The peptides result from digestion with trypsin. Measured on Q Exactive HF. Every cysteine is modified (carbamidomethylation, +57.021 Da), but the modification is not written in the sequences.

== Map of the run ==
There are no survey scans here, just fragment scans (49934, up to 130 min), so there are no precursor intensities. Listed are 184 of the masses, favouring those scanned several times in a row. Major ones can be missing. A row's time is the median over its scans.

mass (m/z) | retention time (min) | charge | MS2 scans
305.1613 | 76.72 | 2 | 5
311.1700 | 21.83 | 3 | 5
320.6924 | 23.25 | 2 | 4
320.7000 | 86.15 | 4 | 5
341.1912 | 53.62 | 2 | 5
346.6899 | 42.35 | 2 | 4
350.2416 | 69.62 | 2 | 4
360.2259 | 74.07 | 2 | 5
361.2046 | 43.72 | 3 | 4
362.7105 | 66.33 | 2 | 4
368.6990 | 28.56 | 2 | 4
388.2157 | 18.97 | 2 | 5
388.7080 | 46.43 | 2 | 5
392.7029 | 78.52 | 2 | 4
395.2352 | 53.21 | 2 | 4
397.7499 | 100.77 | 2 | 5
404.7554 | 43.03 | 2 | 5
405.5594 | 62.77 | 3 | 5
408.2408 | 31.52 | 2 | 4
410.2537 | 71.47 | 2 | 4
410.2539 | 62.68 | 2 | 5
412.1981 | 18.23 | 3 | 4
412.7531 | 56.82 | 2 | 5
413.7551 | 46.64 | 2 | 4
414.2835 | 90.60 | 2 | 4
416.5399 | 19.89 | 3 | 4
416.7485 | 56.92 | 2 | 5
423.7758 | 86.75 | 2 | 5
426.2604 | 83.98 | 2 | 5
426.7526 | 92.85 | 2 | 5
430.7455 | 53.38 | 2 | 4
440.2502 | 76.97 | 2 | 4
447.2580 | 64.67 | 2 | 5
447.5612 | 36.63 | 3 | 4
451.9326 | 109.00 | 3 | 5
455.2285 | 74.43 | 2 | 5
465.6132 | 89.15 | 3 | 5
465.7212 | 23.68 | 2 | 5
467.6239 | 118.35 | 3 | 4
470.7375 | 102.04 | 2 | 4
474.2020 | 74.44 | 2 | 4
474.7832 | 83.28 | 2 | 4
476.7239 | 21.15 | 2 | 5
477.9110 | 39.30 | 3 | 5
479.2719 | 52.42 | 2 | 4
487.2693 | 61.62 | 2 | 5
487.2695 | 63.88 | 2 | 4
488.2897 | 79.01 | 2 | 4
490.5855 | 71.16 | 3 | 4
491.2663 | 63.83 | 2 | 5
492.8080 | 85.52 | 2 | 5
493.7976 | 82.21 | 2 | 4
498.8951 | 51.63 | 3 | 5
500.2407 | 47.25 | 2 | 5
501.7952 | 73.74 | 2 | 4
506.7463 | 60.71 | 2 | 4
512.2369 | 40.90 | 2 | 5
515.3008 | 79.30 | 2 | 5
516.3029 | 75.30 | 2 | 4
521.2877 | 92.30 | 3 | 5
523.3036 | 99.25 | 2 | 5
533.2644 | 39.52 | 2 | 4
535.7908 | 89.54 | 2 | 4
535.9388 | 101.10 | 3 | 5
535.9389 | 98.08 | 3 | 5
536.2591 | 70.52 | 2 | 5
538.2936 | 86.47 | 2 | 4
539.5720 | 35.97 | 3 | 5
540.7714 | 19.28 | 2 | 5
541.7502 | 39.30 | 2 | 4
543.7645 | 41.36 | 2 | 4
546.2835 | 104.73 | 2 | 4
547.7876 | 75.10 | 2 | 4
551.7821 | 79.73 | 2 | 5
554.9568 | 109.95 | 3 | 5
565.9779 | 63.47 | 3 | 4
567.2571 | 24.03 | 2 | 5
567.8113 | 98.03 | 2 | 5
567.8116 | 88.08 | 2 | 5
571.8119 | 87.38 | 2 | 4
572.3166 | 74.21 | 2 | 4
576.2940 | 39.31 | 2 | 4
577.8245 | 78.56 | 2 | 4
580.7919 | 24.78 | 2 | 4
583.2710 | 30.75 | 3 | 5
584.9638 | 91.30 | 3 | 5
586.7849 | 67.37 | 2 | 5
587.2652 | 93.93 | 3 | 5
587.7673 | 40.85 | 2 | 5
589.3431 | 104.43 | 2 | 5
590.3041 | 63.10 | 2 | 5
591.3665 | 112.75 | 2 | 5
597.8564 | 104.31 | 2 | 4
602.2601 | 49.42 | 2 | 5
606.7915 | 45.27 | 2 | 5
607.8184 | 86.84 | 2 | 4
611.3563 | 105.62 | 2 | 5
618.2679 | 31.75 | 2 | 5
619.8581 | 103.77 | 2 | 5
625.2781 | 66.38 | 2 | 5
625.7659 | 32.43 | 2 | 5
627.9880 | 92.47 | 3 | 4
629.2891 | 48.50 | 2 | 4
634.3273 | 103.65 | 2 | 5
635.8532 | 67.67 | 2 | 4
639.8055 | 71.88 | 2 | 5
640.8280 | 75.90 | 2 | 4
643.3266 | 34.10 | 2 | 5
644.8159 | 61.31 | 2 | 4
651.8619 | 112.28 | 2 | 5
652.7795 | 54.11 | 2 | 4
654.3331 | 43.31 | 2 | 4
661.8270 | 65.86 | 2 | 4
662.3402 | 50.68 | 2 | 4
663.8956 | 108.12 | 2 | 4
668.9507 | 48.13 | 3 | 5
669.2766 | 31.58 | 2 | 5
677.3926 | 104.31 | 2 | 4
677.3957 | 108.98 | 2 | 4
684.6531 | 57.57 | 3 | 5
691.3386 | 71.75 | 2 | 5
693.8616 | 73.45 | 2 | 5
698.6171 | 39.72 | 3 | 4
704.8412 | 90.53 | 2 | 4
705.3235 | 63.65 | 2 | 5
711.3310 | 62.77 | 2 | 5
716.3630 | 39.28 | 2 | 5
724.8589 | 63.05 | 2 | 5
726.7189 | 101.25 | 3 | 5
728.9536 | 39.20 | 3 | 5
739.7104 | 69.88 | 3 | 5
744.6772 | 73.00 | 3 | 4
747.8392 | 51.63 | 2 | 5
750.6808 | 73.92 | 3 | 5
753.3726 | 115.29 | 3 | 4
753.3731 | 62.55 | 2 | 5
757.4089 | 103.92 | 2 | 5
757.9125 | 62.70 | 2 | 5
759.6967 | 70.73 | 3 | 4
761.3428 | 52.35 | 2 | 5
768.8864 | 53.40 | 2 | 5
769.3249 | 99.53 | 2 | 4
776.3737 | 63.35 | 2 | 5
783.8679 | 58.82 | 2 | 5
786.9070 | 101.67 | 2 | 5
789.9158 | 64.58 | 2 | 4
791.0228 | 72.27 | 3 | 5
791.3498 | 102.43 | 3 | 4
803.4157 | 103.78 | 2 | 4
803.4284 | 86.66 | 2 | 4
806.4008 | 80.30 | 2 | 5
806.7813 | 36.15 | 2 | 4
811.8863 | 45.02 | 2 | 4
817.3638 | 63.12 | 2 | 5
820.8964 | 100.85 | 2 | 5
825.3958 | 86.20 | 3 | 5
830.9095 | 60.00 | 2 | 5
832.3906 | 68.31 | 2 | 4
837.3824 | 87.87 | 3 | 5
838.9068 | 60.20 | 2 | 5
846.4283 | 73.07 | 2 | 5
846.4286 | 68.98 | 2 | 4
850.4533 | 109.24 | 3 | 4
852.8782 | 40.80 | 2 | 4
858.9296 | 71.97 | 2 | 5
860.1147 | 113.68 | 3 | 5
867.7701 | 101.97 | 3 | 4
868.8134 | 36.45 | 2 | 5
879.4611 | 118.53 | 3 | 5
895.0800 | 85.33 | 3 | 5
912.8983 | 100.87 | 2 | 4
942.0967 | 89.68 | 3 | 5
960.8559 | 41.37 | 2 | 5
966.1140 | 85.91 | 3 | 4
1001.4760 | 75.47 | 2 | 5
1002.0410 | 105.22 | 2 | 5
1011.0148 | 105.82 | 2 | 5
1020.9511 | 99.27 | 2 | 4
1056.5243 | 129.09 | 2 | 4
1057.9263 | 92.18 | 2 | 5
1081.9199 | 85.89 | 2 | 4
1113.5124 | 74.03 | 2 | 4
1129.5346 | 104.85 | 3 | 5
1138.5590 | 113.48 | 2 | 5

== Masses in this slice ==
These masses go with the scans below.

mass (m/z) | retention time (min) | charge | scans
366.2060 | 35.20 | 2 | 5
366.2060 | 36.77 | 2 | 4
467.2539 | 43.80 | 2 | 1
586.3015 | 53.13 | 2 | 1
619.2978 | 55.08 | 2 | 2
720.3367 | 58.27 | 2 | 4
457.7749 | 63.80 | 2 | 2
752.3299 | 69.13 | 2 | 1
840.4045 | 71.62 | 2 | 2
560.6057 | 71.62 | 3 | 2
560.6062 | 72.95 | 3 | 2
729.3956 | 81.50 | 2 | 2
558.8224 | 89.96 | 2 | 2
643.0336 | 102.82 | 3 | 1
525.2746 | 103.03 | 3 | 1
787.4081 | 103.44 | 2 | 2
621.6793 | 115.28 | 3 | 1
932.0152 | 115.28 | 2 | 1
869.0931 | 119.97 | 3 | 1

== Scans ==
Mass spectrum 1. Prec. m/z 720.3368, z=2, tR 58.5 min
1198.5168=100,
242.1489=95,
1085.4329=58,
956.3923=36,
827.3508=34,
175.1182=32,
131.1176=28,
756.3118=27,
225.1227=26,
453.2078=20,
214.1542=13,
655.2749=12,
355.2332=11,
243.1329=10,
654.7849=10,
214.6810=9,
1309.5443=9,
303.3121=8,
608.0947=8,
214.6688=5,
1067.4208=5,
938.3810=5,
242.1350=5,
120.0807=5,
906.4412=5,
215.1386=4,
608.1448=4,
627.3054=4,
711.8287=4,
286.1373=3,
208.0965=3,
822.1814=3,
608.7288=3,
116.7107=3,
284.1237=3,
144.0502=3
ID: LQIEEATSDYDR (high, 99%)
Identified fragments:
175.12: y1+
214.15: a2+
215.14: int IE-CO
225.12: b2-NH3+
242.15: b2+
243.13: int IE
355.23: b3+
453.21: y3+
654.78: y11-H2O++
756.31: y6+
827.35: y7+
938.38: y8-H2O+
956.39: y8+
1067.42: y9-H2O+
1085.43: y9+
1198.52: y10+
1309.54: y11-NH3+

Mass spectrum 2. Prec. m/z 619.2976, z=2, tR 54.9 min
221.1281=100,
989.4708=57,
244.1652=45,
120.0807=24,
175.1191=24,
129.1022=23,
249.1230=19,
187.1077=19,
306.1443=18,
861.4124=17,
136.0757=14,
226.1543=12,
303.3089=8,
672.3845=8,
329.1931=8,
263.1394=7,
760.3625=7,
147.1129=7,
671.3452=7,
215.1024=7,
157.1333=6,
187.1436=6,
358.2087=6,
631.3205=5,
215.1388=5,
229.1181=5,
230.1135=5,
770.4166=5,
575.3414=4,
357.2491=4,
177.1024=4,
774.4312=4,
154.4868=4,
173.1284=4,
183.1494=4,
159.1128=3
ID: TFGATECINPK (high, 99%)
Identified fragments:
120.08: imm F
129.10: y1-H2O+
147.11: y1+
221.13: a2+
226.15: y2-H2O+
230.11: int GAT
244.17: y2+
249.12: b2+
306.14: b3+
358.21: y3+
631.32: y5+
760.36: y6+
861.41: y7+
989.47: y9+

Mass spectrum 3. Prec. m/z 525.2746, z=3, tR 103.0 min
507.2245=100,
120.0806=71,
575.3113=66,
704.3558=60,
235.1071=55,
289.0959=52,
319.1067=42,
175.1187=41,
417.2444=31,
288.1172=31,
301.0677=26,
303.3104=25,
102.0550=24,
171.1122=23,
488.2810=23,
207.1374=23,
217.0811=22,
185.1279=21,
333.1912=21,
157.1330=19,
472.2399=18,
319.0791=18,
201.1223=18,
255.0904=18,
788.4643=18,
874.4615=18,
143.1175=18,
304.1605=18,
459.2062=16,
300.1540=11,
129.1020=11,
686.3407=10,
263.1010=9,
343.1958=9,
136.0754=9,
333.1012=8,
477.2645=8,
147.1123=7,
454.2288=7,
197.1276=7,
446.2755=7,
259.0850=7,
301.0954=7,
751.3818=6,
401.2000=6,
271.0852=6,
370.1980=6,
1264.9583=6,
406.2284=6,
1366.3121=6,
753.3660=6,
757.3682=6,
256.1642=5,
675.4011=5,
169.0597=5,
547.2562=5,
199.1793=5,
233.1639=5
ID: TDALAVEGLESALER (high, 99%)
Identified fragments:
102.06: imm E
175.12: y1+
217.08: b2+
256.16: int ALA
288.12: b3+
300.15: int DAL
304.16: y2+
401.20: b4+
417.24: y3+
454.23: b5-H2O+
472.24: b5+
488.28: y4+
575.31: y5+
686.34: y6-H2O+
704.36: y6+
757.37: b8+
874.46: y8+

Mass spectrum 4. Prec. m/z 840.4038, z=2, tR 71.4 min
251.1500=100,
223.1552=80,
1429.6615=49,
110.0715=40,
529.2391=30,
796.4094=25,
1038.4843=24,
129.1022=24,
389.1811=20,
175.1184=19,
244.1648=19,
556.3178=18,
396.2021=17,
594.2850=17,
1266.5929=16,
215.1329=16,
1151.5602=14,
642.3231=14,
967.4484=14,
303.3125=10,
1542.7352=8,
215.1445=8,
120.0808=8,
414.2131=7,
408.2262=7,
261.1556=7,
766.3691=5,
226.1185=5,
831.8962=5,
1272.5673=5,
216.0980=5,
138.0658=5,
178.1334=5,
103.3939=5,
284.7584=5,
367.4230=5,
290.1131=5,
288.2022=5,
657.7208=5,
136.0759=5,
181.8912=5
ID: HLYDIASNTAGEFNK (high, 99%)
Identified fragments:
110.07: imm H
120.08: imm F
129.10: y1-H2O+
136.08: imm Y
216.10: int NT
223.16: a2+
251.15: b2+
261.16: y2+
396.20: b3-H2O+
408.23: y3+
414.21: b3+
529.24: b4+
594.29: y5+
642.32: b5+
766.37: y7+
831.90: parent-NH3++
967.45: y9+
1038.48: y10+
1151.56: y11+
1266.59: y12+
1272.57: b12+
1429.66: y13+
1542.74: y14+

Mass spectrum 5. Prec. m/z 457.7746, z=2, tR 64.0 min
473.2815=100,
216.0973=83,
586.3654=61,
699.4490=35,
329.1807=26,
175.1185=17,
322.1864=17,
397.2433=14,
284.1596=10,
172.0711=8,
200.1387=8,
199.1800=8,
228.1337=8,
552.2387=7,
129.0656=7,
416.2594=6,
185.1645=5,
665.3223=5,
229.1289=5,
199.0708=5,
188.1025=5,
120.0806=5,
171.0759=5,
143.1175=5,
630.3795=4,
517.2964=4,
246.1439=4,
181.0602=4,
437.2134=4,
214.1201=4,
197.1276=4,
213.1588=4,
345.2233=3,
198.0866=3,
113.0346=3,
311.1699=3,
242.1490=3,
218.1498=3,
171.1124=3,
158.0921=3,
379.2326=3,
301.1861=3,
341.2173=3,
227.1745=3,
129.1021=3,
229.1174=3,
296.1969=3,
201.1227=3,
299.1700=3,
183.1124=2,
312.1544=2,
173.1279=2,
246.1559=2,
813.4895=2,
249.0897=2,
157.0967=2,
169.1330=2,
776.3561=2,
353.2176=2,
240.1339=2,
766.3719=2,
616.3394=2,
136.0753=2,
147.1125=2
ID: TNLIGAVAR (high, 99%)
Identified fragments:
129.07: int GA
143.12: int IG-CO
158.09: y1-NH3+
171.11: int IG
175.12: y1+
188.10: a2+
198.09: b2-H2O+
199.07: b2-NH3+
199.18: int LI-CO
200.14: int NL-CO
216.10: b2+
227.17: int LI
228.13: int NL
229.13: y2-NH3+
242.15: int IGA
246.16: y2+
299.17: int GAVA
301.19: a3+
311.17: b3-H2O+
312.15: b3-NH3+
329.18: b3+
341.22: int NLI
345.22: y3+
416.26: y4+
473.28: y5+
586.37: y6+
699.45: y7+
813.49: y8+

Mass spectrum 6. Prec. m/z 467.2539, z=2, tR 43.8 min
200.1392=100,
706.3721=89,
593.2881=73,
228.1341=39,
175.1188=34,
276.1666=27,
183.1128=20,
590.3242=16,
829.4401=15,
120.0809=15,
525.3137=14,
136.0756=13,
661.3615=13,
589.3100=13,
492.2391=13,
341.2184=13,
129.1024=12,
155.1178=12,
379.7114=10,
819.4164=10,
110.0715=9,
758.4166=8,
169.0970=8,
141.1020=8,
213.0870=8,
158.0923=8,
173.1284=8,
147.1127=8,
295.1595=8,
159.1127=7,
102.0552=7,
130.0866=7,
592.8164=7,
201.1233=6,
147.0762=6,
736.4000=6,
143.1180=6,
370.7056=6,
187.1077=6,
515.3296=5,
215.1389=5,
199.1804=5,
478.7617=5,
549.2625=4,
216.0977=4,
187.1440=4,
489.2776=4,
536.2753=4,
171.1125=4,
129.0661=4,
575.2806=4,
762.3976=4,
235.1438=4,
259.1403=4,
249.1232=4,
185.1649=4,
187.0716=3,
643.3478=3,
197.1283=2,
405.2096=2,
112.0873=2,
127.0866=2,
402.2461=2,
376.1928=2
ID: NLITSETR (high, 99%)
Identified fragments:
102.06: imm E
112.09: imm R-NH3
158.09: y1-NH3+
175.12: y1+
187.14: int IT-CO
197.13: int IT-H2O
200.14: a2+
215.14: int IT
228.13: b2+
259.14: y2-NH3+
276.17: y2+
341.22: b3+
405.21: y3+
492.24: y4+
575.28: y5-H2O+
593.29: y5+
706.37: y6+

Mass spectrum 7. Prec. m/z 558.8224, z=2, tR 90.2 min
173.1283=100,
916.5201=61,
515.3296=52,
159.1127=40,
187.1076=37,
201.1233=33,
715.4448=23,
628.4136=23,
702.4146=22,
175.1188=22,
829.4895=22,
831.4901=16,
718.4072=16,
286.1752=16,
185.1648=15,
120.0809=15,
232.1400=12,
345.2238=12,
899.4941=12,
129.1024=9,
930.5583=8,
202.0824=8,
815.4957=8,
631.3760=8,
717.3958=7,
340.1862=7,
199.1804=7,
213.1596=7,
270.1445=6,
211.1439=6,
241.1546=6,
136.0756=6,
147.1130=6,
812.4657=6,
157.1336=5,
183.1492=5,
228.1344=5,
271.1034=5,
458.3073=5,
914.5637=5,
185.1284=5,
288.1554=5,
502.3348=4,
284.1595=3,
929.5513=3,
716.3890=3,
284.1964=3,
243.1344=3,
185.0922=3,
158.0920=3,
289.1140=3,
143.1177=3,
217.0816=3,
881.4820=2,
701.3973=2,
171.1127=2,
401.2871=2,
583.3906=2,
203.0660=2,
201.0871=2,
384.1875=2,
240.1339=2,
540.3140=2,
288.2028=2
ID: SLSNSLGLLGR (high, 99%)
Identified fragments:
143.12: int LG-CO
158.09: y1-NH3+
171.11: int LG
173.13: a2+
175.12: y1+
201.12: b2+
202.08: int SN
232.14: y2+
270.14: b3-H2O+
271.10: int SNS-H2O
284.20: int LGL
288.16: b3+
289.11: int SNS
345.22: y3+
384.19: b4-H2O+
458.31: y4+
515.33: y5+
628.41: y6+
715.44: y7+
812.47: y8-NH3+
829.49: y8+
899.49: y9-NH3+
916.52: y9+

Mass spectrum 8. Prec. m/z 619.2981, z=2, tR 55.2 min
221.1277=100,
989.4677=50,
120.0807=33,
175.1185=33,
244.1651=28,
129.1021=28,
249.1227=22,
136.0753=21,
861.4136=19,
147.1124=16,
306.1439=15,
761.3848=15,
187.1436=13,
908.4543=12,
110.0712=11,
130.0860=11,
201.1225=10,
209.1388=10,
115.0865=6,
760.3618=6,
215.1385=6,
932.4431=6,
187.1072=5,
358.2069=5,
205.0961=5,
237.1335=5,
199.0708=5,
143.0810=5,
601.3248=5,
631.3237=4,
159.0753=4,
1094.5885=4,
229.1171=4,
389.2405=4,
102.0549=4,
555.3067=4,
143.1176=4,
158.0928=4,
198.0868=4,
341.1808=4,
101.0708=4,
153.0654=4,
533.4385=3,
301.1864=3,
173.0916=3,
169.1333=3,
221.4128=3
The same precursor as scan 2 and at about the same time. The peaks in common include that scan's b3+, y1+, y2+, y3+, y5+, y6+, y7+ and y9+.
ID: TFGATECINPK (high, 99%)
Identified fragments:
102.05: imm E
120.08: imm F
129.10: y1-H2O+
130.09: y1-NH3+
147.11: y1+
173.09: int AT
205.10: int FG
221.13: a2+
244.17: y2+
249.12: b2+
306.14: b3+
341.18: y3-NH3+
358.21: y3+
631.32: y5+
760.36: y6+
861.41: y7+
932.44: y8+
989.47: y9+

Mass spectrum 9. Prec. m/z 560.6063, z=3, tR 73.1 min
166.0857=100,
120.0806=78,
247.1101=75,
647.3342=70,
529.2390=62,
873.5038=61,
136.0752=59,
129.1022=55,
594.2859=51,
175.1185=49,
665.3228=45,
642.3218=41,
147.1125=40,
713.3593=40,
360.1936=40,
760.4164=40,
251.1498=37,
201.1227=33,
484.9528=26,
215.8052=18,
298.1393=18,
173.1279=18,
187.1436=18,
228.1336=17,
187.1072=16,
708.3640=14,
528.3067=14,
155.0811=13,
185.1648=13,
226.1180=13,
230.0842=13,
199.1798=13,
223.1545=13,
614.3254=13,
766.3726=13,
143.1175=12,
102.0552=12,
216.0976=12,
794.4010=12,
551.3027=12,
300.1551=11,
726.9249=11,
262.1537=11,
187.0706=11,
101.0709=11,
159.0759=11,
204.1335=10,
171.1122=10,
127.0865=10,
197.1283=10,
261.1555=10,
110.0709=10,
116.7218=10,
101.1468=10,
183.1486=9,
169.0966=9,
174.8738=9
The same neutral mass as scan 4, at another charge, but 2 min later. The peaks in common include that scan's b2+, b4+, b5+, y2+, y5+ and y7+.
ID: HLYDIASNTAGEFNK (high, 99%)
Identified fragments:
102.06: imm E
110.07: imm H
120.08: imm F
129.10: y1-H2O+
136.08: imm Y
147.11: y1+
223.15: a2+
251.15: b2+
261.16: y2+
300.16: int DIA
529.24: b4+
594.29: y5+
614.33: a5+
642.32: b5+
665.32: y6+
713.36: b6+
766.37: y7+

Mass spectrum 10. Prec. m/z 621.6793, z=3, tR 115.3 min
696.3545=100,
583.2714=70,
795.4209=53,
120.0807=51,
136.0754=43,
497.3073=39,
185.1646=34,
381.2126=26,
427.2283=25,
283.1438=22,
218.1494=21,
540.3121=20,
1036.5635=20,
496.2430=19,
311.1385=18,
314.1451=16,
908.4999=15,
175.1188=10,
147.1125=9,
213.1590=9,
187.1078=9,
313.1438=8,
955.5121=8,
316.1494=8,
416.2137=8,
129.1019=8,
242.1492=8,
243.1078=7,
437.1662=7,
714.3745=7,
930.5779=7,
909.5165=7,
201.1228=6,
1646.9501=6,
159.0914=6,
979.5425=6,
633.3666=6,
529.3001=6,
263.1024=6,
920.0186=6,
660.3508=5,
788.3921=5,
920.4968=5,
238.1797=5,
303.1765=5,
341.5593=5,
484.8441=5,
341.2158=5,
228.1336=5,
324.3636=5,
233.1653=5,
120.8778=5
ID: INQALSSIGALVLSDYAK (high, 99%)
Identified fragments:
129.10: y1-H2O+
136.08: imm Y
147.11: y1+
185.16: int LV-CO
201.12: y2-NH3+
213.16: int LV
218.15: y2+
228.13: b2+
242.15: int IGA
243.11: int NQ
314.15: int NQA
316.15: int LSD
341.22: int GALV
381.21: y3+
427.23: b4+
437.17: int SDYA
496.24: y4+
540.31: b5+
583.27: y5+
696.35: y6+
714.37: b7+
795.42: y7+
908.50: y8+
955.51: b10+
979.54: y9+
1036.56: y10+

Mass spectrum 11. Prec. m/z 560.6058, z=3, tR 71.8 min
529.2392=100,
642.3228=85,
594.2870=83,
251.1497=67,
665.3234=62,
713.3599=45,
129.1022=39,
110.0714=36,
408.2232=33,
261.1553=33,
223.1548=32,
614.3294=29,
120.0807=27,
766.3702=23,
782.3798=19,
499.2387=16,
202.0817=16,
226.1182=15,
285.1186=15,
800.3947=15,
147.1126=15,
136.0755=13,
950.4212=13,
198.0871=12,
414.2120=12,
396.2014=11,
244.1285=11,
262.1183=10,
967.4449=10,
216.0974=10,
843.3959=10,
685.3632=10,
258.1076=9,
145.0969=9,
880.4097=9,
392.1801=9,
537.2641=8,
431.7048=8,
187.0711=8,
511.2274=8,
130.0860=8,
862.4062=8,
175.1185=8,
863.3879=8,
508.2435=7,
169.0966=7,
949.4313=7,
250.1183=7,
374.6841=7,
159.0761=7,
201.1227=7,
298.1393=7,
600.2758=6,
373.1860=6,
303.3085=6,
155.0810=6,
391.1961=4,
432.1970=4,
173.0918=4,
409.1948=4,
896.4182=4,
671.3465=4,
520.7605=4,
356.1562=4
The same precursor as scan 9. Shared peaks include scan 9's b4+, b5+, b6+, y1+, y2+, y5+, y6+ and y7+.
ID: HLYDIASNTAGEFNK (high, 99%)
Identified fragments:
110.07: imm H
120.08: imm F
129.10: y1-H2O+
130.09: y1-NH3+
136.08: imm Y
145.10: int TA-CO
147.11: y1+
155.08: int TA-H2O
159.08: int AS
173.09: int TA
187.07: int GE
198.09: int NT-H2O
202.08: int SN
216.10: int NT
223.15: a2+
244.13: y2-NH3+
251.15: b2+
258.11: int AGE
261.16: y2+
262.12: int FN
374.68: y7-H2O++
391.20: y3-NH3+
392.18: int LYD
396.20: b3-H2O+
408.22: y3+
414.21: b3+
431.70: y8-H2O++
432.20: y8-NH3++
499.24: b9-H2O++
508.24: b9++
511.23: b4-H2O+
529.24: b4+
537.26: y4+
594.29: y5+
614.33: a5+
642.32: b5+
665.32: y6+
685.36: a6+
713.36: b6+
766.37: y7+
782.38: b7-H2O+
800.39: b7+
862.41: y8-H2O+
863.39: y8-NH3+
880.41: y8+
896.42: b8-H2O+
949.43: y9-H2O+
950.42: y9-NH3+
967.44: y9+

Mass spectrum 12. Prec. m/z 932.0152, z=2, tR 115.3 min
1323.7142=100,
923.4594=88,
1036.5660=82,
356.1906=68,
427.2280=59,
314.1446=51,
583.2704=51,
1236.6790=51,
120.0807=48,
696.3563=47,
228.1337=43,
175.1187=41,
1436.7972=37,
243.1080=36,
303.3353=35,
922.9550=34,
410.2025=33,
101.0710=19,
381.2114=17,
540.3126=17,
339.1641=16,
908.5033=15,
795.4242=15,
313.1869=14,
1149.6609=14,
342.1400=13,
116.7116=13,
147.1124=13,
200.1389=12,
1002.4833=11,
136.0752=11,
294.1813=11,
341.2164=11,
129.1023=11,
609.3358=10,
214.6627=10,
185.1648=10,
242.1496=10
Same neutral mass as scan 10, at another charge and at about the same time. The peaks in common include that scan's b5+, y1+, y3+, y5+, y6+, y7+, y8+ and y10+.
ID: INQALSSIGALVLSDYAK (high, 99%)
Identified fragments:
101.07: imm Q
129.10: y1-H2O+
136.08: imm Y
147.11: y1+
200.14: a2+
228.13: b2+
242.15: int IGA
243.11: int NQ
313.19: int QAL
314.14: int NQA
339.16: b3-NH3+
341.22: int GALV
356.19: b3+
381.21: y3+
410.20: b4-NH3+
427.23: b4+
540.31: b5+
583.27: y5+
609.34: b6-H2O+
696.36: y6+
795.42: y7+
908.50: y8+
1036.57: y10+
1236.68: y12+
1323.71: y13+
1436.80: y14+

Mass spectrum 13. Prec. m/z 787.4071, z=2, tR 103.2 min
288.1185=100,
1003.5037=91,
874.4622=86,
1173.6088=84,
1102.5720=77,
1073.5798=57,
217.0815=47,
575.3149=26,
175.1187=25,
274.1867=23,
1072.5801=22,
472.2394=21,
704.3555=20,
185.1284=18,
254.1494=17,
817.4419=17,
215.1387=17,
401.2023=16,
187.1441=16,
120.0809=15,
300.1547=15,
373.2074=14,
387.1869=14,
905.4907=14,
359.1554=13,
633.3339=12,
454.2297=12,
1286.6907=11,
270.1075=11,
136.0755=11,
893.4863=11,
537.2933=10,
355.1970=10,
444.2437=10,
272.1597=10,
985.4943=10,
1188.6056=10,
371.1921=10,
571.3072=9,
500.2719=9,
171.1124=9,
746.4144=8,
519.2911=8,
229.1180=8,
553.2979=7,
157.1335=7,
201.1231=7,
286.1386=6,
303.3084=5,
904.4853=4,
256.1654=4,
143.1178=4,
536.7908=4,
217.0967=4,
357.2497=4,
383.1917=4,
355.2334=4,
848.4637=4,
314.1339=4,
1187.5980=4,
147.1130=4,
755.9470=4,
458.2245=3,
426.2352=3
Same neutral mass as scan 3, at another charge and at about the same time. The peaks in common include that scan's b2+, b3+, b4+, b5+, y1+, y5+, y6+ and y8+.
ID: TDALAVEGLESALER (high, 99%)
Identified fragments:
143.12: int AV-CO
157.13: int AL-CO
171.11: int AV
175.12: y1+
185.13: int AL
201.12: int VE-CO
217.08: b2+
229.12: int VE
254.15: int SAL-H2O
256.17: int ALA
270.11: b3-H2O+
272.16: int SAL
286.14: int VEG
288.12: b3+
300.15: int DAL
355.23: int ALAV
371.19: int DALA
373.21: a4+
383.19: b4-H2O+
387.19: int GLES
401.20: b4+
444.24: a5+
454.23: b5-H2O+
472.24: b5+
553.30: b6-H2O+
571.31: b6+
575.31: y5+
704.36: y6+
817.44: y7+
874.46: y8+
985.49: y9-H2O+
1003.50: y9+
1102.57: y10+
1173.61: y11+
1286.69: y12+

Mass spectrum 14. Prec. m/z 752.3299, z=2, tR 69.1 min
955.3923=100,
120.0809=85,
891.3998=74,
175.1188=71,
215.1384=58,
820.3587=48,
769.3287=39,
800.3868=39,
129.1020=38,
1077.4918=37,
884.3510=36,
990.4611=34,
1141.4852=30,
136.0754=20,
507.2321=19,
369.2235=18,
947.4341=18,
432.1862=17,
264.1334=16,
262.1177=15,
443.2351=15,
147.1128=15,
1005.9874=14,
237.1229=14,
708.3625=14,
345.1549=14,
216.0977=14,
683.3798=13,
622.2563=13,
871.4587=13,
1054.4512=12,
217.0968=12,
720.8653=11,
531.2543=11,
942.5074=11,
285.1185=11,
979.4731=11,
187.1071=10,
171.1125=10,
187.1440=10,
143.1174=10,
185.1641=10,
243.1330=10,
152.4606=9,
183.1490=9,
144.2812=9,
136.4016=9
ID: FGGTSVADFDAM(+15.99)NR (high, 99%)
Identified fragments:
120.08: imm F
143.12: int VA-CO
171.11: int VA
175.12: y1+
187.11: int SV
216.10: int GGT
262.12: b3+
345.15: b4-H2O+
432.19: b5-H2O+
443.24: y4-CH4SO+
507.23: y4+
531.25: b6-H2O+
622.26: y5+
769.33: y6+
820.36: y7-CH4SO+
884.35: y7+
955.39: y8+
990.46: y9-CH4SO+
1054.45: y9+
1077.49: y10-CH4SO+
1141.49: y10+

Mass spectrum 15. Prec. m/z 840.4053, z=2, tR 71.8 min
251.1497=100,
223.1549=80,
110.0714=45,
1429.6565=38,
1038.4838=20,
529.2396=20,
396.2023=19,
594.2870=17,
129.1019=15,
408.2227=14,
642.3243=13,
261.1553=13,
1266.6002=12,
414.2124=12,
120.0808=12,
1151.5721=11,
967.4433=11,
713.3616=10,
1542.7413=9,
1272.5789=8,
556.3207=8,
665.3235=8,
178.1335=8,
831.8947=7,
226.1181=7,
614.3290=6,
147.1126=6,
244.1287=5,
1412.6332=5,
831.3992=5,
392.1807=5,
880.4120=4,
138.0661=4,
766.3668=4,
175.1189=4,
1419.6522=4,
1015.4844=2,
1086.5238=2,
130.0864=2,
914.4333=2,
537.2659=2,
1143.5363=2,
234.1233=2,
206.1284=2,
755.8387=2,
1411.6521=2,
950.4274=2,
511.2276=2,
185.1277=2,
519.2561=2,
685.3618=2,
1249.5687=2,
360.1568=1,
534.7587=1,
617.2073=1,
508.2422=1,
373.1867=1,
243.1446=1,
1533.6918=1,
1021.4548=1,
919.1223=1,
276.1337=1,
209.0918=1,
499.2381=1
Same neutral mass as scan 11, at another charge and at about the same time. The peaks in common include scan 11's y2+, y3+, y4+, y5+, y6+, y7+, y8+ and y9+.
ID: HLYDIASNTAGEFNK (high, 99%)
Identified fragments:
110.07: imm H
120.08: imm F
129.10: y1-H2O+
130.09: y1-NH3+
147.11: y1+
185.13: int IA
223.15: a2+
243.14: y2-H2O+
244.13: y2-NH3+
251.15: b2+
261.16: y2+
392.18: int LYD
396.20: b3-H2O+
408.22: y3+
414.21: b3+
499.24: b9-H2O++
508.24: b9++
511.23: b4-H2O+
519.26: y4-H2O+
529.24: b4+
534.76: b10-H2O++
537.27: y4+
594.29: y5+
614.33: a5+
642.32: b5+
665.32: y6+
685.36: a6+
713.36: b6+
766.37: y7+
831.40: parent-H2O++
831.89: parent-NH3++
880.41: y8+
914.43: b8+
950.43: y9-NH3+
967.44: y9+
1015.48: b9+
1021.45: y10-NH3+
1038.48: y10+
1086.52: b10+
1143.54: b11+
1151.57: y11+
1249.57: y12-NH3+
1266.60: y12+
1272.58: b12+
1411.65: y13-H2O+
1412.63: y13-NH3+
1419.65: b13+
1429.66: y13+
1533.69: b14+
1542.74: y14+

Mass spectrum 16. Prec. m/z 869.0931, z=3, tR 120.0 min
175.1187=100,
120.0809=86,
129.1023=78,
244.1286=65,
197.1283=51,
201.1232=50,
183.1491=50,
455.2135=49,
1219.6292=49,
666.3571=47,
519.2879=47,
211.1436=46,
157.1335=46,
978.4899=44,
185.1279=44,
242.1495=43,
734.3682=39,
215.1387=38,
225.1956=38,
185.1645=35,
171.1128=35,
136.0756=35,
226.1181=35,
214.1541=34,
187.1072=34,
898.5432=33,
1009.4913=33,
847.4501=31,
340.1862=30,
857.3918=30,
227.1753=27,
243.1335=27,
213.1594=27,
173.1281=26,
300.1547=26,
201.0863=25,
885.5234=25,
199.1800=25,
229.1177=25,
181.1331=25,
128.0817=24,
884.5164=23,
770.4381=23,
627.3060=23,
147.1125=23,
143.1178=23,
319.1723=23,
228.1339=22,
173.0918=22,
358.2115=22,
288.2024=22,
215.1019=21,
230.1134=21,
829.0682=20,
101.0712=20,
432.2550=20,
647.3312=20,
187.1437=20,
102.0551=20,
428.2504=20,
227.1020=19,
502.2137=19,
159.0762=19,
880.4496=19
ID: AEVSDVANAVLDGTDAVMLSAETAAGK (fairly high, 90%)
Identified fragments:
102.06: imm E
129.10: y1-H2O+
147.11: y1+
173.09: a2+
187.11: y2-NH3+
201.09: b2+
300.15: b3+
502.21: b5+
647.33: y7+
734.37: y8+
847.45: y9+
857.39: b9+
978.49: y10+

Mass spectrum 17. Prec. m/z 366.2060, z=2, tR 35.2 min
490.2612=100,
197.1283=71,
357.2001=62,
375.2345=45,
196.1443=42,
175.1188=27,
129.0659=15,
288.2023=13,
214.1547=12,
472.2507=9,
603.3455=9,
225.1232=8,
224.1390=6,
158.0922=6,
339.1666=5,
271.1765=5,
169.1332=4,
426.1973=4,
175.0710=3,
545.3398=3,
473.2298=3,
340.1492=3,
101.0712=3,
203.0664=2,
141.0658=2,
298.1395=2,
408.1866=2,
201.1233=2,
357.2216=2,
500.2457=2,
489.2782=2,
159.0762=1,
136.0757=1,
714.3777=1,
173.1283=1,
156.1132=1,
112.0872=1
ID: AGLDSLR (low, 50%) / AGLDSIR (low, 50%)
I/L variants: identical fragment masses.
Identified fragments for the first candidate:
101.07: a2+
112.09: imm R-NH3
129.07: b2+
158.09: y1-NH3+
173.13: int SL-CO
175.07: int DS-CO
175.12: y1+
201.12: int SL
203.07: int DS
214.15: a3+
224.14: b3-H2O+
271.18: y2-NH3+
288.20: y2+
339.17: b4-H2O+
357.20: parent-H2O++
357.22: y3-H2O+
375.23: y3+
426.20: b5-H2O+
472.25: y4-H2O+
473.23: y4-NH3+
490.26: y4+
603.35: y5+

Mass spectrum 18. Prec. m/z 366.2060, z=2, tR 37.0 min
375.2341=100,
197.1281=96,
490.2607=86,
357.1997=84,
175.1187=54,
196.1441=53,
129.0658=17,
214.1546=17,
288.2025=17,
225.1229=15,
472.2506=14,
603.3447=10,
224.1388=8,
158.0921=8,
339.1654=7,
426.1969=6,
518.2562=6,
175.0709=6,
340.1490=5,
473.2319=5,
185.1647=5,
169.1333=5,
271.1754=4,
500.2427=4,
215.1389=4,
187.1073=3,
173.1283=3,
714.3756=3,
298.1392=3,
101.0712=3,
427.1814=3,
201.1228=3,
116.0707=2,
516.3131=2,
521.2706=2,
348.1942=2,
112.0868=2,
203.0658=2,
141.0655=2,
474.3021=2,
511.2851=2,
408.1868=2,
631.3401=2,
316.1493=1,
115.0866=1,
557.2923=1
ID: AGLDSLR (low, 50%) / AGLDSIR (low, 50%)
I/L variants: identical fragment masses.
Identified fragments for the first candidate:
101.07: a2+
112.09: imm R-NH3
129.07: b2+
158.09: y1-NH3+
173.13: int SL-CO
175.07: int DS-CO
175.12: y1+
201.12: int SL
203.07: int DS
214.15: a3+
224.14: b3-H2O+
271.18: y2-NH3+
288.20: y2+
298.14: int LDS-H2O
316.15: int LDS
339.17: b4-H2O+
357.20: parent-H2O++
375.23: y3+
426.20: b5-H2O+
472.25: y4-H2O+
473.23: y4-NH3+
490.26: y4+
557.29: b6+
603.34: y5+

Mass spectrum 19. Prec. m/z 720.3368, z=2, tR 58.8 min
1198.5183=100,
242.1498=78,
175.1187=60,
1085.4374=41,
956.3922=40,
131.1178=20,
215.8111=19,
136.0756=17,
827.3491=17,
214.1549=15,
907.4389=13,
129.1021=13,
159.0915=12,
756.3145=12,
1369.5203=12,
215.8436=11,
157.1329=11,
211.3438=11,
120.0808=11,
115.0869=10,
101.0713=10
Same precursor as scan 1 and at about the same time. The peaks in common include scan 1's b2+, y1+, y6+, y7+, y8+, y9+ and y10+.
ID: LQIEEATSDYDR (high, 99%)
Identified fragments:
101.07: imm Q
136.08: imm Y
175.12: y1+
214.15: a2+
242.15: b2+
756.31: y6+
827.35: y7+
956.39: y8+
1085.44: y9+
1198.52: y10+

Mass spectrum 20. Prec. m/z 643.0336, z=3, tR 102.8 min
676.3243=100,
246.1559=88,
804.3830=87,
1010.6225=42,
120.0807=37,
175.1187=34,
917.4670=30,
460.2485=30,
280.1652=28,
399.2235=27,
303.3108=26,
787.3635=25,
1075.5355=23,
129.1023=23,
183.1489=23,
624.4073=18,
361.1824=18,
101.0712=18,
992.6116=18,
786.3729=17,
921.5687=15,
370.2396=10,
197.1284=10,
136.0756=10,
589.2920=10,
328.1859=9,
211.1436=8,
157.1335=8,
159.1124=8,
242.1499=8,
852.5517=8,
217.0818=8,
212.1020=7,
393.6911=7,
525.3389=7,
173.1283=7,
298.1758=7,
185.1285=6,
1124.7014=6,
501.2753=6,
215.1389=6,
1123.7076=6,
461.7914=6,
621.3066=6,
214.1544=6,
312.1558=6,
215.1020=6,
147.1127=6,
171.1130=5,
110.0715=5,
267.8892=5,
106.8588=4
ID: KITLSVPLSAIQSEVDAR (high, 99%)
Identified fragments:
101.07: imm Q
157.13: int AI-CO
175.12: y1+
183.15: int PL-CO
185.13: int AI
197.13: int VP
211.14: int PL
214.15: int IQ-CO
215.10: int VD
215.14: int IT
217.08: int SE
242.15: int IQ
246.16: y2+
280.17: int PLS-H2O
298.18: int PLS
361.18: y3+
370.24: b7++
393.69: y7-H2O++
460.25: y4+
525.34: b5-H2O+
589.29: y5+
624.41: b6-H2O+
676.32: y6+
786.37: y7-H2O+
787.36: y7-NH3+
804.38: y7+
852.55: b8+
917.47: y8+
921.57: b9-H2O+
992.61: b10-H2O+
1010.62: b10+
1075.54: y10+
1123.71: b11+
1124.70: b11+ isotope

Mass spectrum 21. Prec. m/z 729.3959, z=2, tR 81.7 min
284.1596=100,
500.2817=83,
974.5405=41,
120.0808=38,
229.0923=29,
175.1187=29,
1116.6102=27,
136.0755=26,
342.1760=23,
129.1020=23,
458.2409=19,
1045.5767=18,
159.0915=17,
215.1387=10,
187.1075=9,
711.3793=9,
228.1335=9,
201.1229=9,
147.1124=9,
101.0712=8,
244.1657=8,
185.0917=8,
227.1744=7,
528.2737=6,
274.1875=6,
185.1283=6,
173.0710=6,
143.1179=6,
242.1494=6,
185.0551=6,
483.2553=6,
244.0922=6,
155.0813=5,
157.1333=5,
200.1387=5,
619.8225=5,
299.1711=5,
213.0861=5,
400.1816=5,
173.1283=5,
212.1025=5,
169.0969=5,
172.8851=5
ID: not identified

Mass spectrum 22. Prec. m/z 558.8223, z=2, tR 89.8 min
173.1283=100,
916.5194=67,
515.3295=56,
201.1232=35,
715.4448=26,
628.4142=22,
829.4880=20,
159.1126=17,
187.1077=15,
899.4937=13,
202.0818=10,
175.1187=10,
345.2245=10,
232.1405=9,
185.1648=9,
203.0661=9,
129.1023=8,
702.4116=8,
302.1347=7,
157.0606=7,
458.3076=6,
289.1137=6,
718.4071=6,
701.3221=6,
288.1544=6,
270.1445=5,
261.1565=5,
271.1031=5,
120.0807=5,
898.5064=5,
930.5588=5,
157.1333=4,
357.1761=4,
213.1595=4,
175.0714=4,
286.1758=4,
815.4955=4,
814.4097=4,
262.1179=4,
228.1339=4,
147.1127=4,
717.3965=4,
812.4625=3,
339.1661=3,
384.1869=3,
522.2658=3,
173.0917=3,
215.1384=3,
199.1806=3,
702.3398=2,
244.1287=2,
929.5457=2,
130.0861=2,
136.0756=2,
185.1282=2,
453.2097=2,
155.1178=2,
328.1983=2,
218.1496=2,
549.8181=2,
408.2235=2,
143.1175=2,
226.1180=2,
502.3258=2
The same precursor as scan 7 and at about the same time. Shared peaks include that scan's y2+, y3+, y4+, y5+, y6+, y7+, y8+ and y9+.
ID: SLSNSLGLLGR (high, 99%)
Identified fragments:
173.13: a2+
175.12: y1+
201.12: b2+
202.08: int SN
232.14: y2+
270.14: b3-H2O+
271.10: int SNS-H2O
288.15: b3+
289.11: int SNS
328.20: y3-NH3+
345.22: y3+
384.19: b4-H2O+
458.31: y4+
515.33: y5+
549.82: parent-H2O++
628.41: y6+
715.44: y7+
812.46: y8-NH3+
829.49: y8+
898.51: y9-H2O+
899.49: y9-NH3+
916.52: y9+

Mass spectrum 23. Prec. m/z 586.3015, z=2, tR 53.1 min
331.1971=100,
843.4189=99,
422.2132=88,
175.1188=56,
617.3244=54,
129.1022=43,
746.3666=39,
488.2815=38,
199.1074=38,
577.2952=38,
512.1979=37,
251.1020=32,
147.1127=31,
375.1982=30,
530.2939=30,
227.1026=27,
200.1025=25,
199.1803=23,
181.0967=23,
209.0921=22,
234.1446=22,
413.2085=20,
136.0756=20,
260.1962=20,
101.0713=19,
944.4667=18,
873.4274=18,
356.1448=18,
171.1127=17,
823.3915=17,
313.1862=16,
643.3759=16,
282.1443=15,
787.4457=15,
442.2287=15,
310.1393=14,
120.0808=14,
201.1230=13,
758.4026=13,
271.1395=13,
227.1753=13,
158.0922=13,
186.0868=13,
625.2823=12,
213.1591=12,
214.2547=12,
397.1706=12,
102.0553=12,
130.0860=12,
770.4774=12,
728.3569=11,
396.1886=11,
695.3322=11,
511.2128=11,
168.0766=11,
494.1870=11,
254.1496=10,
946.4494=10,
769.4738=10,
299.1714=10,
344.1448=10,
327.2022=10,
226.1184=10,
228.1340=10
ID: QGLDDLAQPSK (high, 99%)
Identified fragments:
101.07: a1+
129.10: y1-H2O+
130.09: y1-NH3+
147.11: y1+
158.09: a2+
168.08: b2-H2O+
186.09: b2+
234.14: y2+
282.14: b3-NH3+
299.17: b3+
313.19: y3-H2O+
331.20: y3+
344.14: int LDD
396.19: b4-H2O+
397.17: b4-NH3+
442.23: y4-NH3+
511.21: b5-H2O+
512.20: b5-NH3+
530.29: y5+
577.30: parent-H2O++
625.28: b6-NH3+
643.38: y6+
695.33: b7-H2O+
758.40: y7+
823.39: b8-H2O+
873.43: y8+

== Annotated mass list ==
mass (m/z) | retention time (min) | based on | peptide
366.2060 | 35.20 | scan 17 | AGLDSLR (I or L uncertain)
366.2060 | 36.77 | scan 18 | AGLDSLR (I or L uncertain)
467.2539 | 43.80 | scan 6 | NLITSETR
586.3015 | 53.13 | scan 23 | QGLDDLAQPSK
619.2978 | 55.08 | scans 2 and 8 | TFGATECINPK
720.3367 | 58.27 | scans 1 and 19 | LQIEEATSDYDR
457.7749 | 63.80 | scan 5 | TNLIGAVAR
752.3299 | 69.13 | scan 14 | FGGTSVADFDAM(+15.99)NR
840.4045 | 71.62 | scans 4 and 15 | HLYDIASNTAGEFNK
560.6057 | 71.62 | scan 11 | HLYDIASNTAGEFNK
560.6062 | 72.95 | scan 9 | HLYDIASNTAGEFNK
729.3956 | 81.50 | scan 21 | unknown
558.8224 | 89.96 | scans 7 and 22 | SLSNSLGLLGR
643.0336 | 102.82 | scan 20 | KITLSVPLSAIQSEVDAR
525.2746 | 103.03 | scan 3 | TDALAVEGLESALER
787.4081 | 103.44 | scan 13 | TDALAVEGLESALER
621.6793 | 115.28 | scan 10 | INQALSSIGALVLSDYAK
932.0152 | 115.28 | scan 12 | INQALSSIGALVLSDYAK
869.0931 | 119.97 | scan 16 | AEVSDVANAVLDGTDAVMLSAETAAGK